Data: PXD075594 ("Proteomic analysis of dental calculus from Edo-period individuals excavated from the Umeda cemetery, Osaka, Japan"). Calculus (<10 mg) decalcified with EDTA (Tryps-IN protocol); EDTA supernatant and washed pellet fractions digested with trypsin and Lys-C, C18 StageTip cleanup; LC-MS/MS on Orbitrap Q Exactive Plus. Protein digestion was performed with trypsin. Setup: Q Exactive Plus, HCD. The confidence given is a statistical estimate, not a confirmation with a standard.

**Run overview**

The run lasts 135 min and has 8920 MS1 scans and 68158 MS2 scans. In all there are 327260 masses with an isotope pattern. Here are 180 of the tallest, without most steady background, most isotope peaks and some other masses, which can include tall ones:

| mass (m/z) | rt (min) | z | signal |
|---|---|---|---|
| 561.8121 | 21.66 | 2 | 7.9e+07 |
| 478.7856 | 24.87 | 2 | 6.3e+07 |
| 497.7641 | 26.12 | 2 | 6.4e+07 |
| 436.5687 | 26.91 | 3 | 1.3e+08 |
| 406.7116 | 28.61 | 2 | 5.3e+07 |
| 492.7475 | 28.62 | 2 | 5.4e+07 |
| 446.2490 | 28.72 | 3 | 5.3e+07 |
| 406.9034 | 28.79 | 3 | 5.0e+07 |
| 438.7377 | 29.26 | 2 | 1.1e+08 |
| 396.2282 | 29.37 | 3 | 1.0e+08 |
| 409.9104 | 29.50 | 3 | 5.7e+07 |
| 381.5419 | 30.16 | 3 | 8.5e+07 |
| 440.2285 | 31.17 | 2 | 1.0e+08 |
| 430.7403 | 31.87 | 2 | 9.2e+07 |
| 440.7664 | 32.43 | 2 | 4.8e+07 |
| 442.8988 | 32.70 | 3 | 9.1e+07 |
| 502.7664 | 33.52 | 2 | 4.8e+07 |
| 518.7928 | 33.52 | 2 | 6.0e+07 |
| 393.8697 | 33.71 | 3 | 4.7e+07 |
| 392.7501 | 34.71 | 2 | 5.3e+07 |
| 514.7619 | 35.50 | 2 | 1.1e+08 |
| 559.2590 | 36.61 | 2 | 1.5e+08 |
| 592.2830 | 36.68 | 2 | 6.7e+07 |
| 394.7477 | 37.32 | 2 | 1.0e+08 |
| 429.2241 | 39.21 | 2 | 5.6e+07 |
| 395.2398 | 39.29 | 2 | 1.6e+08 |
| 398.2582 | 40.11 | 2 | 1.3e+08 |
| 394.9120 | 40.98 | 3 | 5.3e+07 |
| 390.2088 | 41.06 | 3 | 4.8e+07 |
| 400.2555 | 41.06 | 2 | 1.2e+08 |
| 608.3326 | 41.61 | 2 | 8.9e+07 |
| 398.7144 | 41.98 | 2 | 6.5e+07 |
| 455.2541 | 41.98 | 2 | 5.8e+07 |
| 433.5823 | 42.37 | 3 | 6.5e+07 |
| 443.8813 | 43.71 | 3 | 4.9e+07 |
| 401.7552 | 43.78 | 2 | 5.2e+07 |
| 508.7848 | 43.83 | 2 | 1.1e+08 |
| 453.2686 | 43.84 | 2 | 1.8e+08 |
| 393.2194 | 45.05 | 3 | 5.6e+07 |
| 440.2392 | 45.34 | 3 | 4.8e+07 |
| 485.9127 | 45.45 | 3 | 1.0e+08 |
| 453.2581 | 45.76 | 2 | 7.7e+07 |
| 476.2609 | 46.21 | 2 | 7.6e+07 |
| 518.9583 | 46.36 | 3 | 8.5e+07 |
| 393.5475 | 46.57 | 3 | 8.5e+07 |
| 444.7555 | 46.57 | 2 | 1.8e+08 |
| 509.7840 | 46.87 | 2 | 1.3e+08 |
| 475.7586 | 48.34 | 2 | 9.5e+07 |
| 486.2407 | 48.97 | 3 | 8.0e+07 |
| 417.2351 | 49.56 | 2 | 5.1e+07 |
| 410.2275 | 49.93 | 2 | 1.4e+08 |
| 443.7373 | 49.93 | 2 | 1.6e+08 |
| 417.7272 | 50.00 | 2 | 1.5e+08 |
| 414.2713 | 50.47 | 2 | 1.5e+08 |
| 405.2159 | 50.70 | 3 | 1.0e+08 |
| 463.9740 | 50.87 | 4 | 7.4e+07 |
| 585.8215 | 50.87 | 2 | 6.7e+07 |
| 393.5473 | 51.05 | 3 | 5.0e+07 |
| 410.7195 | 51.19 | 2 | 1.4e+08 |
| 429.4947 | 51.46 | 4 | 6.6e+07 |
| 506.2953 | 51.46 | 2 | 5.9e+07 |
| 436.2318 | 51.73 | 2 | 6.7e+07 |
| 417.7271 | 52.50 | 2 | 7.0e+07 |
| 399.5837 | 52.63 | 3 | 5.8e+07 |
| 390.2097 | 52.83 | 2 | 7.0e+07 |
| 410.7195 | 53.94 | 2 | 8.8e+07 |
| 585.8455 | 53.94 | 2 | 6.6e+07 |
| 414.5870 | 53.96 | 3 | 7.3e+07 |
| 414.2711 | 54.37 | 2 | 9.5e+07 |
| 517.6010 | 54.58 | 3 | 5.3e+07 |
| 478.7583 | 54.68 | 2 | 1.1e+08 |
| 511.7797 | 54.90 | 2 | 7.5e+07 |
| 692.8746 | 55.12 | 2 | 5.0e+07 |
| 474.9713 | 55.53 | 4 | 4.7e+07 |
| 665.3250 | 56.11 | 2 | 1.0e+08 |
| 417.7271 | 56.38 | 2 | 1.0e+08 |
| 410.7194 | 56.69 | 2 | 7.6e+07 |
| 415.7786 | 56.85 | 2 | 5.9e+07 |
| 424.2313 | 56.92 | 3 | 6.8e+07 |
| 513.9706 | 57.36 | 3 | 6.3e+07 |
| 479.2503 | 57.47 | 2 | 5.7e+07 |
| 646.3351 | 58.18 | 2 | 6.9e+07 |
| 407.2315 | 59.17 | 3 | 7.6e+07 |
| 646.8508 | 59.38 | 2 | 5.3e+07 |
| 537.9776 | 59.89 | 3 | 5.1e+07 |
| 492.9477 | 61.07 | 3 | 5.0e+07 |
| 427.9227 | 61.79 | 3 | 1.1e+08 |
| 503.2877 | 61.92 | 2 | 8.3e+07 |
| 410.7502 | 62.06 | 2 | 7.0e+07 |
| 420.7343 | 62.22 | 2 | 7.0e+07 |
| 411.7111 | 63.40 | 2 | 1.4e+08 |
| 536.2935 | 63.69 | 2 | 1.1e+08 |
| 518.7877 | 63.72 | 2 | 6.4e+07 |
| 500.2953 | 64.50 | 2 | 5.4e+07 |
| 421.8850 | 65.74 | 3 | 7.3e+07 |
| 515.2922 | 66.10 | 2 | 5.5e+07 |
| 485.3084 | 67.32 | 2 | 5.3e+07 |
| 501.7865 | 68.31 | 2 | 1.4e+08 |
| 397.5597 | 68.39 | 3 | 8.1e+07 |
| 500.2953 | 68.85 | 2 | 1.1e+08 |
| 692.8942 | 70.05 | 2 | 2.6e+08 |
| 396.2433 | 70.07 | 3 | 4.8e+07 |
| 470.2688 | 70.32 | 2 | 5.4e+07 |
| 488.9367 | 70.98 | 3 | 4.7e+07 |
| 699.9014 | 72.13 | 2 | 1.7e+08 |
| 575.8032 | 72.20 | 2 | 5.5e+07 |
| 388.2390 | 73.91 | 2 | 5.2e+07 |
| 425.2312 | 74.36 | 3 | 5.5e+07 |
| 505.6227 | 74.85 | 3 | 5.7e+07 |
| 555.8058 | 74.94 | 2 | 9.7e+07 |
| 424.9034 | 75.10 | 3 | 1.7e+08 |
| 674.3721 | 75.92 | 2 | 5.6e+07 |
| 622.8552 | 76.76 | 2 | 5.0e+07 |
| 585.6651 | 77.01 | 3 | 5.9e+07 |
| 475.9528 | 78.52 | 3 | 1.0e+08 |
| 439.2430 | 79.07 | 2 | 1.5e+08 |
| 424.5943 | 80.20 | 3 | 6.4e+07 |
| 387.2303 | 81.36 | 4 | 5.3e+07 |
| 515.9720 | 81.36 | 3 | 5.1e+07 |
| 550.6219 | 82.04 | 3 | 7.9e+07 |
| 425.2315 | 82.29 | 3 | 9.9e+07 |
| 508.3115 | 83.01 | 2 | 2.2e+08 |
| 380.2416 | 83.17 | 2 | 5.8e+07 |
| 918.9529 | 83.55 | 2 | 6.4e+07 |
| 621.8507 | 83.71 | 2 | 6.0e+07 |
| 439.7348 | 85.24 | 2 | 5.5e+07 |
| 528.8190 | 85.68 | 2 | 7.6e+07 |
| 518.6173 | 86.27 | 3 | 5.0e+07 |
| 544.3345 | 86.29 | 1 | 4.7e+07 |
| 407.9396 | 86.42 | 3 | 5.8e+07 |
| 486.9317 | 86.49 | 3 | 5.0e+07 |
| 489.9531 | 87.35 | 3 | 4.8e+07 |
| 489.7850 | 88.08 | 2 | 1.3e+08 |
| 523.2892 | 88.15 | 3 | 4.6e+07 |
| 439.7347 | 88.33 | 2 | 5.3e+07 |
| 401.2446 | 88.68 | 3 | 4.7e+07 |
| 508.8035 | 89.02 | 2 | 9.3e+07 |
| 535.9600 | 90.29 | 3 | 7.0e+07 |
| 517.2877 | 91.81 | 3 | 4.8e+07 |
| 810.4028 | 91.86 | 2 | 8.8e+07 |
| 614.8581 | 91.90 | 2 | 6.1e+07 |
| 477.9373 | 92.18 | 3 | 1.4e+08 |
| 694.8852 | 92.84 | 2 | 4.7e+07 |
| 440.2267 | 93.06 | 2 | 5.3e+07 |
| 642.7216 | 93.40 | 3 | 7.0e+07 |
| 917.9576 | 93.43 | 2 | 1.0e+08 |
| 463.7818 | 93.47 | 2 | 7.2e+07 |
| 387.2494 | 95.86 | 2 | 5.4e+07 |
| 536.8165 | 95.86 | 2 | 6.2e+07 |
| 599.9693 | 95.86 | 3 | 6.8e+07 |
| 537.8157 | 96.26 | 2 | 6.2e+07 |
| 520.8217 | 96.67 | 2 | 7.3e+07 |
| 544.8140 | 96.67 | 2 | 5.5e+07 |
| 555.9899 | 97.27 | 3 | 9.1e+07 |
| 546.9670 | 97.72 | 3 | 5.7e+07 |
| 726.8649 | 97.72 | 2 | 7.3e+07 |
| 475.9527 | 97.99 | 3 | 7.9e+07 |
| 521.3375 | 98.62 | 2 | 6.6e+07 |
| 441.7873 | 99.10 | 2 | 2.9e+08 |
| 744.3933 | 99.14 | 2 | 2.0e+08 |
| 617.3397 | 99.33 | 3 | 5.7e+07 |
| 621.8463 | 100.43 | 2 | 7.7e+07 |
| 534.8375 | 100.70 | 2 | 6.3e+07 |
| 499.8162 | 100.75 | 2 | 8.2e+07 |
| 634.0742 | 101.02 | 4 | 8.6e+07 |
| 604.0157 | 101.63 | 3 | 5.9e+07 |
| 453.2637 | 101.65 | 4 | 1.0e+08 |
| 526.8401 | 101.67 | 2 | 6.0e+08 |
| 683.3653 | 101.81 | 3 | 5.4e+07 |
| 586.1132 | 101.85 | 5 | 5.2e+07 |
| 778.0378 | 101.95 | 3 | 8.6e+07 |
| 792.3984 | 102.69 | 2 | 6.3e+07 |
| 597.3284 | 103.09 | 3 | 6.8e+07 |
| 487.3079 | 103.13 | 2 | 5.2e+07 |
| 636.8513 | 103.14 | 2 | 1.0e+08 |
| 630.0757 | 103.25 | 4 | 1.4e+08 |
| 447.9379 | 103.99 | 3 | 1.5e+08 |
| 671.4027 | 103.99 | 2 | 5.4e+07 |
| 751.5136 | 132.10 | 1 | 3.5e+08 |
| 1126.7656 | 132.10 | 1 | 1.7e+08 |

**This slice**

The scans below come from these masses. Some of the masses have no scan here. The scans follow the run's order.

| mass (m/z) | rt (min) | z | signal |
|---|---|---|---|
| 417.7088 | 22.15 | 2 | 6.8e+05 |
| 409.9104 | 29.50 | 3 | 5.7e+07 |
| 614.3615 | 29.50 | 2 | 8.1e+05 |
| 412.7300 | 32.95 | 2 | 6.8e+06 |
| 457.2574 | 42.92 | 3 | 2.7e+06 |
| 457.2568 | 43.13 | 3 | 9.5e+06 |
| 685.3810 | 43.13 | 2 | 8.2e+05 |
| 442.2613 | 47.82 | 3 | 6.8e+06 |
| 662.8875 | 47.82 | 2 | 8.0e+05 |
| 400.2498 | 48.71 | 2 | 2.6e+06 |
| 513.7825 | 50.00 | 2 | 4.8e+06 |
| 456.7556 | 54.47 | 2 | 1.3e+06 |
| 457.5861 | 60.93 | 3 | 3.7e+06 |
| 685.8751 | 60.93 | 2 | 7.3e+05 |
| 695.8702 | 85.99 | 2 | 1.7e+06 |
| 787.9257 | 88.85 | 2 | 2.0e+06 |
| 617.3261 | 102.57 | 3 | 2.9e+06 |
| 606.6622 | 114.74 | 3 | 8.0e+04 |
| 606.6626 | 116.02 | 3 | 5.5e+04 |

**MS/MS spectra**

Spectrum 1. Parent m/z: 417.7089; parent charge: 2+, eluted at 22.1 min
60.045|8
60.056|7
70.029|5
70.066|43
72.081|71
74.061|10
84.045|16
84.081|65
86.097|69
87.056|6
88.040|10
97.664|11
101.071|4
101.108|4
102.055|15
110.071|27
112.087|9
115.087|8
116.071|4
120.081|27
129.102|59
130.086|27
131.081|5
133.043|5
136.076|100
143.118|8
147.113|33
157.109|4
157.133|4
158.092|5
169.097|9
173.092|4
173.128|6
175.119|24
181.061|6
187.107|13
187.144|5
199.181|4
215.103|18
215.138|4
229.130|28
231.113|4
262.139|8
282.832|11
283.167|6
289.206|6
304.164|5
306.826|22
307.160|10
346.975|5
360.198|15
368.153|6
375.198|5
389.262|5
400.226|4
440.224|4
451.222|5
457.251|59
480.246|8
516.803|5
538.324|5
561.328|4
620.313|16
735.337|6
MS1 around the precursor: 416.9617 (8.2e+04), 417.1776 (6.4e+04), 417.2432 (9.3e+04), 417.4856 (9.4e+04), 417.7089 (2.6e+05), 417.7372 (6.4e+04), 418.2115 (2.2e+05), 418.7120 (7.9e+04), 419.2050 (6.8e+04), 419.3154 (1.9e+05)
Hits:
1) VDYPGGAR - 98%
Assignments:
ion	m/z
imm Y	136.076
imm V	72.081
y(5)	457.251
imm P	70.066
y(5)++	229.130
y(1)	175.119
b(2)	215.103
y(6)	620.313
y(4)	360.198
a(2)	187.107
imm D	88.040
imm R-NH3	112.087
y(7)	735.337
y(1)-NH3	158.092
y(5)-NH3	440.224
y(1)-H2O	157.109

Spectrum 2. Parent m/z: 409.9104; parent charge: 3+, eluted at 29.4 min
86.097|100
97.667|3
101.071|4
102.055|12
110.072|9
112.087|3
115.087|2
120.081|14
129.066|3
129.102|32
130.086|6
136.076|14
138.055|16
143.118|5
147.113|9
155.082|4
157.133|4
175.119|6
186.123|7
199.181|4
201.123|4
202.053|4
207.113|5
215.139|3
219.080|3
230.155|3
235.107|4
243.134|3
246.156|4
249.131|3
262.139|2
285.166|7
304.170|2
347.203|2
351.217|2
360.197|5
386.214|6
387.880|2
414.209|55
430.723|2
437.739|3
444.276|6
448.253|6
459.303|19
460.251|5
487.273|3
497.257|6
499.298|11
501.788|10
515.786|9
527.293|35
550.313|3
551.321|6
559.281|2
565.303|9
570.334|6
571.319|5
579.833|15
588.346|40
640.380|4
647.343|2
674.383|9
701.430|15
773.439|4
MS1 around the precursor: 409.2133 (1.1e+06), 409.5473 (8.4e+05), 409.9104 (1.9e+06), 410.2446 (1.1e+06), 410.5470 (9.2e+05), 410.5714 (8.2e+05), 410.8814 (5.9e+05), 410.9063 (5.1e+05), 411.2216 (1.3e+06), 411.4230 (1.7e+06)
Hits:
1) RGAEIIEVRGK - 99%
Assignments:
ion	m/z
imm L/I	86.097
b(4)	414.209
y(5)	588.346
b(5)	527.293
y(1)-H2O	129.102
y(4)	459.303
y(6)	701.430
imm E	102.055
a(5)	499.298
y(1)	147.113
b(3)	285.166
y(2)-H2O	186.123
a(4)	386.214
y(1)-NH3	130.086
y(5)-H2O	570.334
y(5)-NH3	571.319
b(6)	640.380
int GA-CO	101.071
y(4)++	230.155
int GA	129.066
imm R-NH3	112.087
int EI-CO	215.139
int EI	243.134
y(6)++	351.217

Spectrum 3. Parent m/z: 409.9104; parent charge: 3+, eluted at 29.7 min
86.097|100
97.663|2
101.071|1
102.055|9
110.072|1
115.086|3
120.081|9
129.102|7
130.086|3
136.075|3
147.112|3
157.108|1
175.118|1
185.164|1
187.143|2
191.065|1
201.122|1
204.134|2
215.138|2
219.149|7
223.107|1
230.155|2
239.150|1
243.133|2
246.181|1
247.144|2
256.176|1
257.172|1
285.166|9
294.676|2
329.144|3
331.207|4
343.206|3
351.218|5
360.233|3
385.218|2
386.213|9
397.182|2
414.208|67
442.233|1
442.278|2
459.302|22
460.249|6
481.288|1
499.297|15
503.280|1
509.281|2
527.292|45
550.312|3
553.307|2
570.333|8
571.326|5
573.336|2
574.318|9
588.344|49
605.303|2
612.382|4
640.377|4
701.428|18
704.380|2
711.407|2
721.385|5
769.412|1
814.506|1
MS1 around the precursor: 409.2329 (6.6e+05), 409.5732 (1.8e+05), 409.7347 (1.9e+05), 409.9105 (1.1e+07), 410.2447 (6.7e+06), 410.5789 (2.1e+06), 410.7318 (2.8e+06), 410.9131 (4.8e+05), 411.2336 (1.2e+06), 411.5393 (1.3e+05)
Same precursor as scan 2 and at about the same time. Recurring here: scan 2's b(5), b(6), y(1), y(4), y(4)++, y(5), y(6) and y(6)++.
Hits:
1) RGAEIIEVRGK - 99%
Assignments:
ion	m/z
imm L/I	86.097
b(4)	414.208
y(5)	588.344
b(5)	527.292
y(4)	459.302
y(6)	701.428
a(5)	499.297
a(4)	386.213
imm E	102.055
b(3)	285.166
y(5)-H2O	570.333
y(1)-H2O	129.102
y(6)++	351.218
b(6)	640.377
a(6)	612.382
y(3)-NH3	343.206
y(1)	147.112
y(1)-NH3	130.086
y(3)	360.233
int EVR	385.218
y(4)++	230.155
int EI	243.133
y(2)	204.134
int EI-CO	215.138
y(4)-NH3	442.278
y(5)++	294.676
b(5)-H2O	509.281
b(4)-NH3	397.182
a(3)	257.172
int VR	256.176
y(7)	814.506
b(7)	769.412

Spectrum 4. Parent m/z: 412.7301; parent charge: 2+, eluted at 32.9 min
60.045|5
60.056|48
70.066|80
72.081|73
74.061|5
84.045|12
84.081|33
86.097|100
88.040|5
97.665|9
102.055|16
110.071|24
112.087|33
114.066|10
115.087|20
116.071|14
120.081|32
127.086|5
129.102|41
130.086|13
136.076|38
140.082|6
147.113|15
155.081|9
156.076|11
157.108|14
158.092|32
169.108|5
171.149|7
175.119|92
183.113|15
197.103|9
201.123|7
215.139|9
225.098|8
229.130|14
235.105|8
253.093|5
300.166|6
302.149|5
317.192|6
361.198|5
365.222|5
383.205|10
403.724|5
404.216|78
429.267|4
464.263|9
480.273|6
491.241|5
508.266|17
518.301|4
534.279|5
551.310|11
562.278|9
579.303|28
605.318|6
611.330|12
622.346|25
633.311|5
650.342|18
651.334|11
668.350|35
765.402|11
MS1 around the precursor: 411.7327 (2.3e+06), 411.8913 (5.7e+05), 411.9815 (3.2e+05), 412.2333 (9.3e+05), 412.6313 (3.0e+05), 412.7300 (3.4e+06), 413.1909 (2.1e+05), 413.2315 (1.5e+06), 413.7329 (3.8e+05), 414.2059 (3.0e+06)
Hits:
1) RGFFAAR - 99%
Assignments:
ion	m/z
y(1)	175.119
prec-NH3++	404.216
y(6)	668.350
imm R-NH3	112.087
imm F	120.081
y(1)-NH3	158.092
b(5)	579.303
a(6)	622.346
b(6)	650.342
b(4)	508.266
y(1)-H2O	157.108
y(2)-NH3	229.130
y(5)	611.330
a(5)	551.310
y(4)	464.263
b(5)-NH3	562.278
b(2)-NH3	197.103
a(4)	480.273
y(3)-NH3	300.166
y(3)	317.192
prec-H2O++	403.724
b(3)	361.198
b(6)-NH3	633.311
b(4)-NH3	491.241

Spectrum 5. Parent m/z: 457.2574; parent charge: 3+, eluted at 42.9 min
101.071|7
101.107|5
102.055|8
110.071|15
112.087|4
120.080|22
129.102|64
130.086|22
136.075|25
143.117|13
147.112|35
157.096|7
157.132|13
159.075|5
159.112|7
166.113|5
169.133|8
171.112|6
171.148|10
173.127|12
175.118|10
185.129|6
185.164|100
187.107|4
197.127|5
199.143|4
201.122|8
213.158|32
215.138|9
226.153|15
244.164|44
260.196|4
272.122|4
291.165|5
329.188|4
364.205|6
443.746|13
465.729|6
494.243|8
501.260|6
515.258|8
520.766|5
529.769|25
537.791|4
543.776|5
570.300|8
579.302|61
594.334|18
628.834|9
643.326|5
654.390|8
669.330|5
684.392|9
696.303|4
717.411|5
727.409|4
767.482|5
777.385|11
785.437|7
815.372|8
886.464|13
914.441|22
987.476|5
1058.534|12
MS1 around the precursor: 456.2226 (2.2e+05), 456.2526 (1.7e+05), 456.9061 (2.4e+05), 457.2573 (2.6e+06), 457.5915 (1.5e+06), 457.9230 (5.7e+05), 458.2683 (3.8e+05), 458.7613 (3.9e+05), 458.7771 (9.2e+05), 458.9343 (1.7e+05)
Hits:
1) LVVGDTTFRHPK - 99%
Assignments:
ion	m/z
a(2)	185.164
y(1)-H2O	129.102
y(10)++	579.302
y(2)	244.164
y(1)	147.112
b(2)	213.158
y(9)++	529.769
y(1)-NH3	130.086
imm F	120.080
y(2)-H2O	226.153
imm H	110.071
y(7)++	443.746
y(9)	1058.534
int VV-CO	171.148
y(11)++	628.834
y(5)	684.392
y(10)-H2O++	570.300
y(6)	785.437
int VG	157.096
y(8)++	501.260
y(9)-H2O++	520.766
imm K	101.107
imm R-NH3	112.087
int VV	199.143
int VGD	272.122

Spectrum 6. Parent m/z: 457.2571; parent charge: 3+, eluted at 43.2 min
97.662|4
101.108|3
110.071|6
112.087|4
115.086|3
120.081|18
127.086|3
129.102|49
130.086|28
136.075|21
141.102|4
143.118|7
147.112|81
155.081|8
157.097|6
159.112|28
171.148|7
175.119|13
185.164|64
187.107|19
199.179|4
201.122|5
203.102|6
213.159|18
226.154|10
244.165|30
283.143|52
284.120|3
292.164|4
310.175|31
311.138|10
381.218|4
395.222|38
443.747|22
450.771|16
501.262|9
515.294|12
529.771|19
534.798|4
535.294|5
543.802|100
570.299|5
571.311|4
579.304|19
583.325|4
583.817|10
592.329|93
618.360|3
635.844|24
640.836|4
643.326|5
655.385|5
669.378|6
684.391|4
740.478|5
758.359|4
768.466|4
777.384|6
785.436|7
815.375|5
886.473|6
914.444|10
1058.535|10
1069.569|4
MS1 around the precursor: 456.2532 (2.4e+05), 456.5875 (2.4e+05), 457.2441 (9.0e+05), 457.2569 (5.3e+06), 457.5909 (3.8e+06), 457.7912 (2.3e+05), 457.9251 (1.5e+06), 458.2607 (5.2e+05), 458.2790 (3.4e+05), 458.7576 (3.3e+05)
Same precursor as scan 5 and at about the same time. The peaks in common include scan 5's y(2), y(5), y(6), y(7)++, y(8)++, y(9), y(9)++ and y(10)++.
Hits:
1) LVVGDTTFRHPK - 99%
Assignments:
ion	m/z
y(1)	147.112
a(2)	185.164
y(1)-H2O	129.102
y(2)	244.165
y(1)-NH3	130.086
y(7)++	443.747
y(10)++	579.304
y(9)++	529.771
b(2)	213.159
imm F	120.081
y(2)-H2O	226.154
y(9)	1058.535
y(8)++	501.262
y(6)	785.436
imm H	110.071
y(10)-H2O++	570.299
y(5)	684.391
imm R-NH3	112.087
imm K	101.108

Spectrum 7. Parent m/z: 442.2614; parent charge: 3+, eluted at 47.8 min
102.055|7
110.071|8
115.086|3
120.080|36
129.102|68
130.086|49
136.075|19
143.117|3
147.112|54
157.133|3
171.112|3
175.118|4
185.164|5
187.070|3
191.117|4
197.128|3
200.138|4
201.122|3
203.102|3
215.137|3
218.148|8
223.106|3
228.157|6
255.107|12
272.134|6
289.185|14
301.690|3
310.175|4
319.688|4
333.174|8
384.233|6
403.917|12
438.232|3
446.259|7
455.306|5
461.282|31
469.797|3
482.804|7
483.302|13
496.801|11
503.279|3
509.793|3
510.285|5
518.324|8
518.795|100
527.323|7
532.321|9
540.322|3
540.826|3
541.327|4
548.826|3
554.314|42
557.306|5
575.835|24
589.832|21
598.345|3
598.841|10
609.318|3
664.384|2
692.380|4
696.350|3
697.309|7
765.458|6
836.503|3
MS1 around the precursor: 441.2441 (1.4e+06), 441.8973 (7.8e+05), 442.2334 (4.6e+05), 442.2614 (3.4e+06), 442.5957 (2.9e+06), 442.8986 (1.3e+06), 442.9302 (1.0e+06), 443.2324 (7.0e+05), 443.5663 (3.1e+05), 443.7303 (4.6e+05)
Hits:
1) DRPIRALVDAAK - 99%
Assignments:
ion	m/z
b(9)++	518.795
y(1)-H2O	129.102
y(1)	147.112
y(1)-NH3	130.086
b(10)++	554.314
b(8)++	461.282
b(11)++	589.832
y(3)	289.185
y(11)+++	403.917
b(2)-NH3	255.107
y(2)	218.148
y(10)++	527.323
b(2)	272.134
b(9)-NH3++	510.285
b(6)-NH3	692.380
y(2)-H2O	200.138
b(5)++	319.688
int DA	187.070
y(2)-NH3	201.122
y(5)	503.279
b(9)-H2O++	509.793

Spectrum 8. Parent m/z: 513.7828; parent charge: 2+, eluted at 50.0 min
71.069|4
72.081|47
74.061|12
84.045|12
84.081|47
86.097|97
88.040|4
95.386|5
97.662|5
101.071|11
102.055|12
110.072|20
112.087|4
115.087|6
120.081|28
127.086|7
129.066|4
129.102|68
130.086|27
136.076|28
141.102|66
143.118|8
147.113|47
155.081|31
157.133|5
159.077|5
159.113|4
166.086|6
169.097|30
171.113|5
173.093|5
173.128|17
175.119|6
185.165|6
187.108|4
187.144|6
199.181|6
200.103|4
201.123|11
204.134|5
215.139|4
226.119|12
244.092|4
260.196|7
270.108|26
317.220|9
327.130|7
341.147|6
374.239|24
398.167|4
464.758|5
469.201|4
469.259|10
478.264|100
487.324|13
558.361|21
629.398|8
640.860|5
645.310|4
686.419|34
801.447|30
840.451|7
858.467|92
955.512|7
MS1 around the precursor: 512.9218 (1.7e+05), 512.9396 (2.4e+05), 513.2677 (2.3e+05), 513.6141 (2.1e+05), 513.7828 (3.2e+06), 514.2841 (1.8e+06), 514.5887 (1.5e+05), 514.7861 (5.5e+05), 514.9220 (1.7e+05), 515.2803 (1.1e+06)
Hits:
1) APGN(+0.98)GAAIGGLK - 99%
Assignments:
ion	m/z
y(11)++	478.264
imm L/I	86.097
y(10)	858.467
y(1)-H2O	129.102
a(2)	141.102
imm K-NH3	84.081
y(1)	147.113
y(8)	686.419
int PG	155.081
b(2)	169.097
y(9)	801.447
y(1)-NH3	130.086
int PGN(+0.98)	270.108
y(4)	374.239
y(6)	558.361
y(5)	487.324
b(3)	226.119
int GA-CO	101.071
y(3)	317.220
y(7)	629.398
int IG-CO	143.118
int PG-CO	127.086
y(2)	260.196
y(11)	955.512
int PGN(+0.98)G	327.130
b(4)	341.147
int IG	171.113
int GA	129.066
b(5)	398.167
int GAA	200.103
int N(+0.98)GA	244.092
b(6)	469.201

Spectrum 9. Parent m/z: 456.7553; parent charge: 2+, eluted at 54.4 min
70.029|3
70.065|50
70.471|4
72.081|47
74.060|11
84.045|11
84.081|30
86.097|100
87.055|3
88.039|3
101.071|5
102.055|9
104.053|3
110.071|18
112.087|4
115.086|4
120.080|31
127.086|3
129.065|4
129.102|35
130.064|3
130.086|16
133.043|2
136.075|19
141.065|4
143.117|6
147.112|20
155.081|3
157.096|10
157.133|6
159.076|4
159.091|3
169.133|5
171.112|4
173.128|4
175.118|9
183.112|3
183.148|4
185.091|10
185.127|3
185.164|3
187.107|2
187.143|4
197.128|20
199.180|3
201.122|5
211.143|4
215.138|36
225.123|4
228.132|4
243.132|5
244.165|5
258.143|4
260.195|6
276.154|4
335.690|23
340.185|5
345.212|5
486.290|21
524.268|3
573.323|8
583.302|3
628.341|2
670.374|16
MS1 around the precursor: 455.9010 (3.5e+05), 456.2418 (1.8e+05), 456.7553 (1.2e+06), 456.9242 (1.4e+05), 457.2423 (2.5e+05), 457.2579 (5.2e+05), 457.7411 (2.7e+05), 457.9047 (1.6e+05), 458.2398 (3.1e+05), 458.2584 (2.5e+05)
Hits:
1) ELPSPLEK - 99%
Assignments:
ion	m/z
imm L/I	86.097
imm P	70.065
a(2)	215.138
y(1)-H2O	129.102
imm K-NH3	84.081
y(6)++	335.690
y(4)	486.290
y(1)	147.112
y(6)	670.374
y(1)-NH3	130.086
imm E-H2O	84.045
int PS-CO	157.096
int PS	185.091
a(1)	102.055
y(5)	573.323
b(3)	340.185
b(2)	243.132
int LP	211.143
y(2)	276.154
int LP-CO	183.148
y(2)-H2O	258.143
b(2)-H2O	225.123
b(5)	524.268

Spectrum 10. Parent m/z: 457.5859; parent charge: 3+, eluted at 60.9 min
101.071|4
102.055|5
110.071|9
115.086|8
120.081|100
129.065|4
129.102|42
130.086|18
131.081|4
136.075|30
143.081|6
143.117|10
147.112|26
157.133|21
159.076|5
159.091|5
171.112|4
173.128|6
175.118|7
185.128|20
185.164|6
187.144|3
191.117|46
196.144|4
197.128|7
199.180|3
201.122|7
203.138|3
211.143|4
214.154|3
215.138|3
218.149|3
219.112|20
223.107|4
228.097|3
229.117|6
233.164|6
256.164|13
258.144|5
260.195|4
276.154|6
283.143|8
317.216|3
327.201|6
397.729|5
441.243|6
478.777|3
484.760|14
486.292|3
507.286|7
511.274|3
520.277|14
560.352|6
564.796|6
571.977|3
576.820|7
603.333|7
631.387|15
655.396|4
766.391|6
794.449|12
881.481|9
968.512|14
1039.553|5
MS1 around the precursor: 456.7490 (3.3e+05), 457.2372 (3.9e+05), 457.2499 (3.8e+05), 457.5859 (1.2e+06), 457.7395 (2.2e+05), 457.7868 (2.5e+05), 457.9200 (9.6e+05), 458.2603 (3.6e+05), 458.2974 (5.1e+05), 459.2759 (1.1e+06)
Hits:
1) AFLASSYASRGLK - 99%
Assignments:
ion	m/z
imm F	120.081
a(2)	191.117
y(1)-H2O	129.102
imm Y	136.075
y(1)	147.112
int LA-CO	157.133
b(2)	219.112
int LA	185.128
y(1)-NH3	130.086
y(6)	631.387
y(9)	968.512
y(9)++	484.760
y(10)++	520.277
y(7)	794.449
int GL-CO	143.117
y(8)	881.481
y(11)++	576.820
y(8)++	441.243
y(5)	560.352
int AS	159.076
y(10)	1039.553
y(7)++	397.729
int GL	171.112
int AS-CO	131.081
y(2)	260.195
y(3)	317.216
y(10)-H2O++	511.274

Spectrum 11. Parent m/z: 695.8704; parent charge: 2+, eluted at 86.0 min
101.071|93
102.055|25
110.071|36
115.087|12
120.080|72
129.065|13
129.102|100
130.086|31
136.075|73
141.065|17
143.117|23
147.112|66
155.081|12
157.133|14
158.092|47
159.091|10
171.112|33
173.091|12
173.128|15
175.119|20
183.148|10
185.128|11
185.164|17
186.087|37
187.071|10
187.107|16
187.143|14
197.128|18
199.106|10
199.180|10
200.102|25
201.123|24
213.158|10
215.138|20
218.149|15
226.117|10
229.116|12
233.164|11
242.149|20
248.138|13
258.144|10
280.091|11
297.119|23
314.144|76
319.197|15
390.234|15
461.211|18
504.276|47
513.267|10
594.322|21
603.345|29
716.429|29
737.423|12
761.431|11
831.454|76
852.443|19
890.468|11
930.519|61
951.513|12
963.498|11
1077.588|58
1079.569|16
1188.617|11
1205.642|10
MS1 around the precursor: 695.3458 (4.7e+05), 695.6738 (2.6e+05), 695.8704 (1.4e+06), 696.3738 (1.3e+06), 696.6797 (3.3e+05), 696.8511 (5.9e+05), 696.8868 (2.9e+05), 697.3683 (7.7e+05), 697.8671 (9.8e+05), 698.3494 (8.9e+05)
Hits:
1) NAQFVDLVNATAK - 99%
Assignments:
ion	m/z
y(1)-H2O	129.102
imm Q	101.071
b(3)	314.144
y(8)	831.454
imm F	120.080
y(1)	147.112
y(9)	930.519
y(10)	1077.588
y(5)	504.276
a(2)	158.092
b(2)	186.087
y(1)-NH3	130.086
y(6)	603.345
y(7)	716.429
int AQ	200.102
y(2)-NH3	201.123
b(3)-NH3	297.119
y(11)-H2O++	594.322
b(4)	461.211
int LV-CO	185.164
y(2)	218.149
y(4)	390.234
y(3)	319.197
int AT	173.091
int DL	229.116
int AT-H2O	155.081
y(11)-NH3	1188.617
int LV	213.158
y(11)	1205.642

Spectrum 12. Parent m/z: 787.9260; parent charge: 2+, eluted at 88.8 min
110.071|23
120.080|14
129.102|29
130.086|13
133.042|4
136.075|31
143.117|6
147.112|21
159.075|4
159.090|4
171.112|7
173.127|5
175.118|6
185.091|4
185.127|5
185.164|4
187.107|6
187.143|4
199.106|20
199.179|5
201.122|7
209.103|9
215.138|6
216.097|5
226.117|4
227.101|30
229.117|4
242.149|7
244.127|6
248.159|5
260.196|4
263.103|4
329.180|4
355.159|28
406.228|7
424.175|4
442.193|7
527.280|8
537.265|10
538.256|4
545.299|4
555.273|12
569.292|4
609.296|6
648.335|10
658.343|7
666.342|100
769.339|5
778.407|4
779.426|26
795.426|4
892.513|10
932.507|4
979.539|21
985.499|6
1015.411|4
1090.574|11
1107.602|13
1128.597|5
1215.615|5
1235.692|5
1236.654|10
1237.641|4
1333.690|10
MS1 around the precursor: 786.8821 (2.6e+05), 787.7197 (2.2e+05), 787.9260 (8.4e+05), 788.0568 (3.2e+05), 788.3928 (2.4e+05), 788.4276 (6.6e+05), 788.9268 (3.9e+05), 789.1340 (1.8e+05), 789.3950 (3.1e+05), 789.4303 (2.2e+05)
Hits:
1) AGIPEQSLIPYGTTK - 99%
Assignments:
ion	m/z
y(6)	666.342
imm Y	136.075
int PE	227.101
y(1)-H2O	129.102
int PEQ	355.159
y(7)	779.426
y(9)	979.539
y(1)	147.112
int PE-CO	199.106
y(1)-NH3	130.086
y(10)	1107.602
int PEQSL	555.273
y(10)-NH3	1090.574
y(6)-H2O	648.335
y(8)	892.513
y(12)	1333.690
y(4)	406.228
int GI	171.112
int SL	201.122
y(12)-H2O++	658.343
int PEQS	442.193
b(3)	242.149
int GI-CO	143.117
y(2)	248.159
int QS	216.097
int SL-CO	173.127
int QSL	329.180
y(5)	569.292
int GT	159.075
b(8)-H2O	778.407
y(10)-H2O++	545.299

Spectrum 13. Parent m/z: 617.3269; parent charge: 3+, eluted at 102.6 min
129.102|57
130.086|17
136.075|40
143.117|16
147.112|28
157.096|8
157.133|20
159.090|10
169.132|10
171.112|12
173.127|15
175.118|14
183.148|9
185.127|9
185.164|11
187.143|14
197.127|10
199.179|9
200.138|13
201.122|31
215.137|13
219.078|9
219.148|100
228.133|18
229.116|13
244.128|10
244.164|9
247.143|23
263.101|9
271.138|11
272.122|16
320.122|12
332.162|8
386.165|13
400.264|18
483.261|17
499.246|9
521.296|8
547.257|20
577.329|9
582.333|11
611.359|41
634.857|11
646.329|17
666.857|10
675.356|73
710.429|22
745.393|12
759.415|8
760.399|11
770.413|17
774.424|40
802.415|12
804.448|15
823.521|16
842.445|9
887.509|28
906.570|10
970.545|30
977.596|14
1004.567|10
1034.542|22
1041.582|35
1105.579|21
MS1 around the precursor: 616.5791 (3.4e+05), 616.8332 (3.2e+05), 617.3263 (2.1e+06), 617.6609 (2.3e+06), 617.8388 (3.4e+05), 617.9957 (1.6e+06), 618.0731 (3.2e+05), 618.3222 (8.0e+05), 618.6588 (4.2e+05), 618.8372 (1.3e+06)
Hits:
1) VFDGVNLAM(+15.99)LVGAM(+15.99)PRK - 99%
Assignments:
ion	m/z
a(2)	219.148
y(6)	675.356
y(1)-H2O	129.102
y(6)-CH4SO	611.359
y(7)	774.424
y(10)-CH4SO	1041.582
y(9)-CH4SO	970.545
y(1)	147.112
y(8)	887.509
b(2)	247.143
y(9)	1034.542
y(7)-CH4SO	710.429
y(10)	1105.579
int VGA	228.133
y(3)	400.264
y(1)-NH3	130.086
y(15)-CH4SO++	770.413
int DGV	272.122
int DGVN	386.165
int FDG	320.122
y(15)++	802.415
y(12)-CH4SO++	634.857
int GVN	271.138
y(12)++	666.857
int LAM(+15.99)	332.162

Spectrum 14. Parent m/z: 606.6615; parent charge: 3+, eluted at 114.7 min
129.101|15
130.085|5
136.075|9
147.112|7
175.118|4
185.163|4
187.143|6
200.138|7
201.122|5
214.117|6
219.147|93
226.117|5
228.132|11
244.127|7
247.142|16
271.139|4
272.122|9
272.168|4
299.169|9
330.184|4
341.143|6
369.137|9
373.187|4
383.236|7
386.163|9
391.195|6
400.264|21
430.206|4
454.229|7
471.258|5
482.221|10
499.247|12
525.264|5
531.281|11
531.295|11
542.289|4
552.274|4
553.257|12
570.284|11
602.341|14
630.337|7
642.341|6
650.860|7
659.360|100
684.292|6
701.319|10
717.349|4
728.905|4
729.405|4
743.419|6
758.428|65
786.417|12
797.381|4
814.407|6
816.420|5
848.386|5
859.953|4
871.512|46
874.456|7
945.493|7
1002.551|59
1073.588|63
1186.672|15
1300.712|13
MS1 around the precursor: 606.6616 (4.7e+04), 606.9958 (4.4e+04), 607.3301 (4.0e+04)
Compared with scan 13, this peptide measures about 32.00 Da lighter. Recurring here: that scan's b(2), y(1) and y(3). Moved by the same mass, divided by the ion's charge: scan 13's y(9) to 1002.551, y(10) to 1073.588, y(12)++ to 650.860, y(15)++ to 786.417.
Hits:
1) VFDGVNLAMLVGAMPRK - 99%
Assignments:
ion	m/z
y(6)	659.360
a(2)	219.147
y(7)	758.428
y(10)	1073.588
y(9)	1002.551
y(8)	871.512
y(3)	400.264
b(2)	247.142
y(11)	1186.672
y(1)-H2O	129.101
y(5)	602.341
y(12)	1300.712
y(15)++	786.417
int NL	228.132
int DGVN	386.163
int DGV	272.122
int NLA	299.169
int NL-CO	200.138
y(3)-NH3	383.236
y(1)	147.112
y(12)++	650.860
int VN	214.117
y(6)-NH3	642.341
y(1)-NH3	130.085
b(8)	816.420
int NLAM	430.206
y(6)++	330.184
y(16)++	859.953
y(14)++	728.905
y(14)++ M+1	729.405
int GVN	271.139

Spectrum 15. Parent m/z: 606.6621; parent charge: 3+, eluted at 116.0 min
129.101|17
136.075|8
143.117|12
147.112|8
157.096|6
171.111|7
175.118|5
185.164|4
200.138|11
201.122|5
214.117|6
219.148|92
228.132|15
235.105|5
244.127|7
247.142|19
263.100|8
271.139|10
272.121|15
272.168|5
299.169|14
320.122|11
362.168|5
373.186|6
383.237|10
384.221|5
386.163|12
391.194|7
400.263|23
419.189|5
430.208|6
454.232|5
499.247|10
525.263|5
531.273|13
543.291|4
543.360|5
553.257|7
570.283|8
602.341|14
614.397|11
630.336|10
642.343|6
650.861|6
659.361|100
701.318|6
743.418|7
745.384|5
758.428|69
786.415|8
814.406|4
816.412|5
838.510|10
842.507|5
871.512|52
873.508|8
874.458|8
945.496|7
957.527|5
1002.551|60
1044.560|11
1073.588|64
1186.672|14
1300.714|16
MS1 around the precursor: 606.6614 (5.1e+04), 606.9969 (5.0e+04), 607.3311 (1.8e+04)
Same precursor as scan 14. Recurring here: scan 14's y(7), y(8), y(9), y(10), y(11), y(12), y(12)++ and y(15)++.
Hits:
1) VFDGVNLAMLVGAMPRK - 99%
Assignments:
ion	m/z
y(6)	659.361
a(2)	219.148
y(7)	758.428
y(10)	1073.588
y(9)	1002.551
y(8)	871.512
y(3)	400.263
b(2)	247.142
y(1)-H2O	129.101
y(12)	1300.714
int NL	228.132
int DGV	272.121
y(5)	602.341
int NLA	299.169
y(11)	1186.672
int DGVN	386.163
int NL-CO	200.138
int FDG	320.122
int GVN	271.139
y(3)-NH3	383.237
int FD	263.100
y(1)	147.112
y(15)++	786.415
a(4)	391.194
int NLAM	430.208
int GV	157.096
y(12)++	650.861
int VN	214.117
b(8)	816.412
int GVNL	384.221
b(7)	745.384
b(3)	362.168
b(4)	419.189
int FD-CO	235.105

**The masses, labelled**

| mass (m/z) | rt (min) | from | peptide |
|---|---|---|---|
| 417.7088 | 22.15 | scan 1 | VDYPGGAR |
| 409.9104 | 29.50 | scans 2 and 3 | RGAEIIEVRGK |
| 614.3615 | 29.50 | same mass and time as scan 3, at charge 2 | RGAEIIEVRGK |
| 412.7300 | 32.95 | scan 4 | RGFFAAR |
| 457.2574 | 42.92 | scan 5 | LVVGDTTFRHPK |
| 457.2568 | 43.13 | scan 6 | LVVGDTTFRHPK |
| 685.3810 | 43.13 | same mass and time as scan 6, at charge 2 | LVVGDTTFRHPK |
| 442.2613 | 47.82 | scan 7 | DRPIRALVDAAK |
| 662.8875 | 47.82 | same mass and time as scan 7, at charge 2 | DRPIRALVDAAK |
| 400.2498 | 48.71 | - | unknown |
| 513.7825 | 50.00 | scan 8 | APGN(+0.98)GAAIGGLK |
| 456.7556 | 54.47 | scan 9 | ELPSPLEK |
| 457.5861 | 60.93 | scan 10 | AFLASSYASRGLK |
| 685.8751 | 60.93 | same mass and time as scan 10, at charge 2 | AFLASSYASRGLK |
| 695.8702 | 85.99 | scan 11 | NAQFVDLVNATAK |
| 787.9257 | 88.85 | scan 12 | AGIPEQSLIPYGTTK |
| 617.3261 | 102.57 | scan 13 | VFDGVNLAM(+15.99)LVGAM(+15.99)PRK |
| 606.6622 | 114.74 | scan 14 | VFDGVNLAMLVGAMPRK |
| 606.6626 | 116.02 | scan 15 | VFDGVNLAMLVGAMPRK |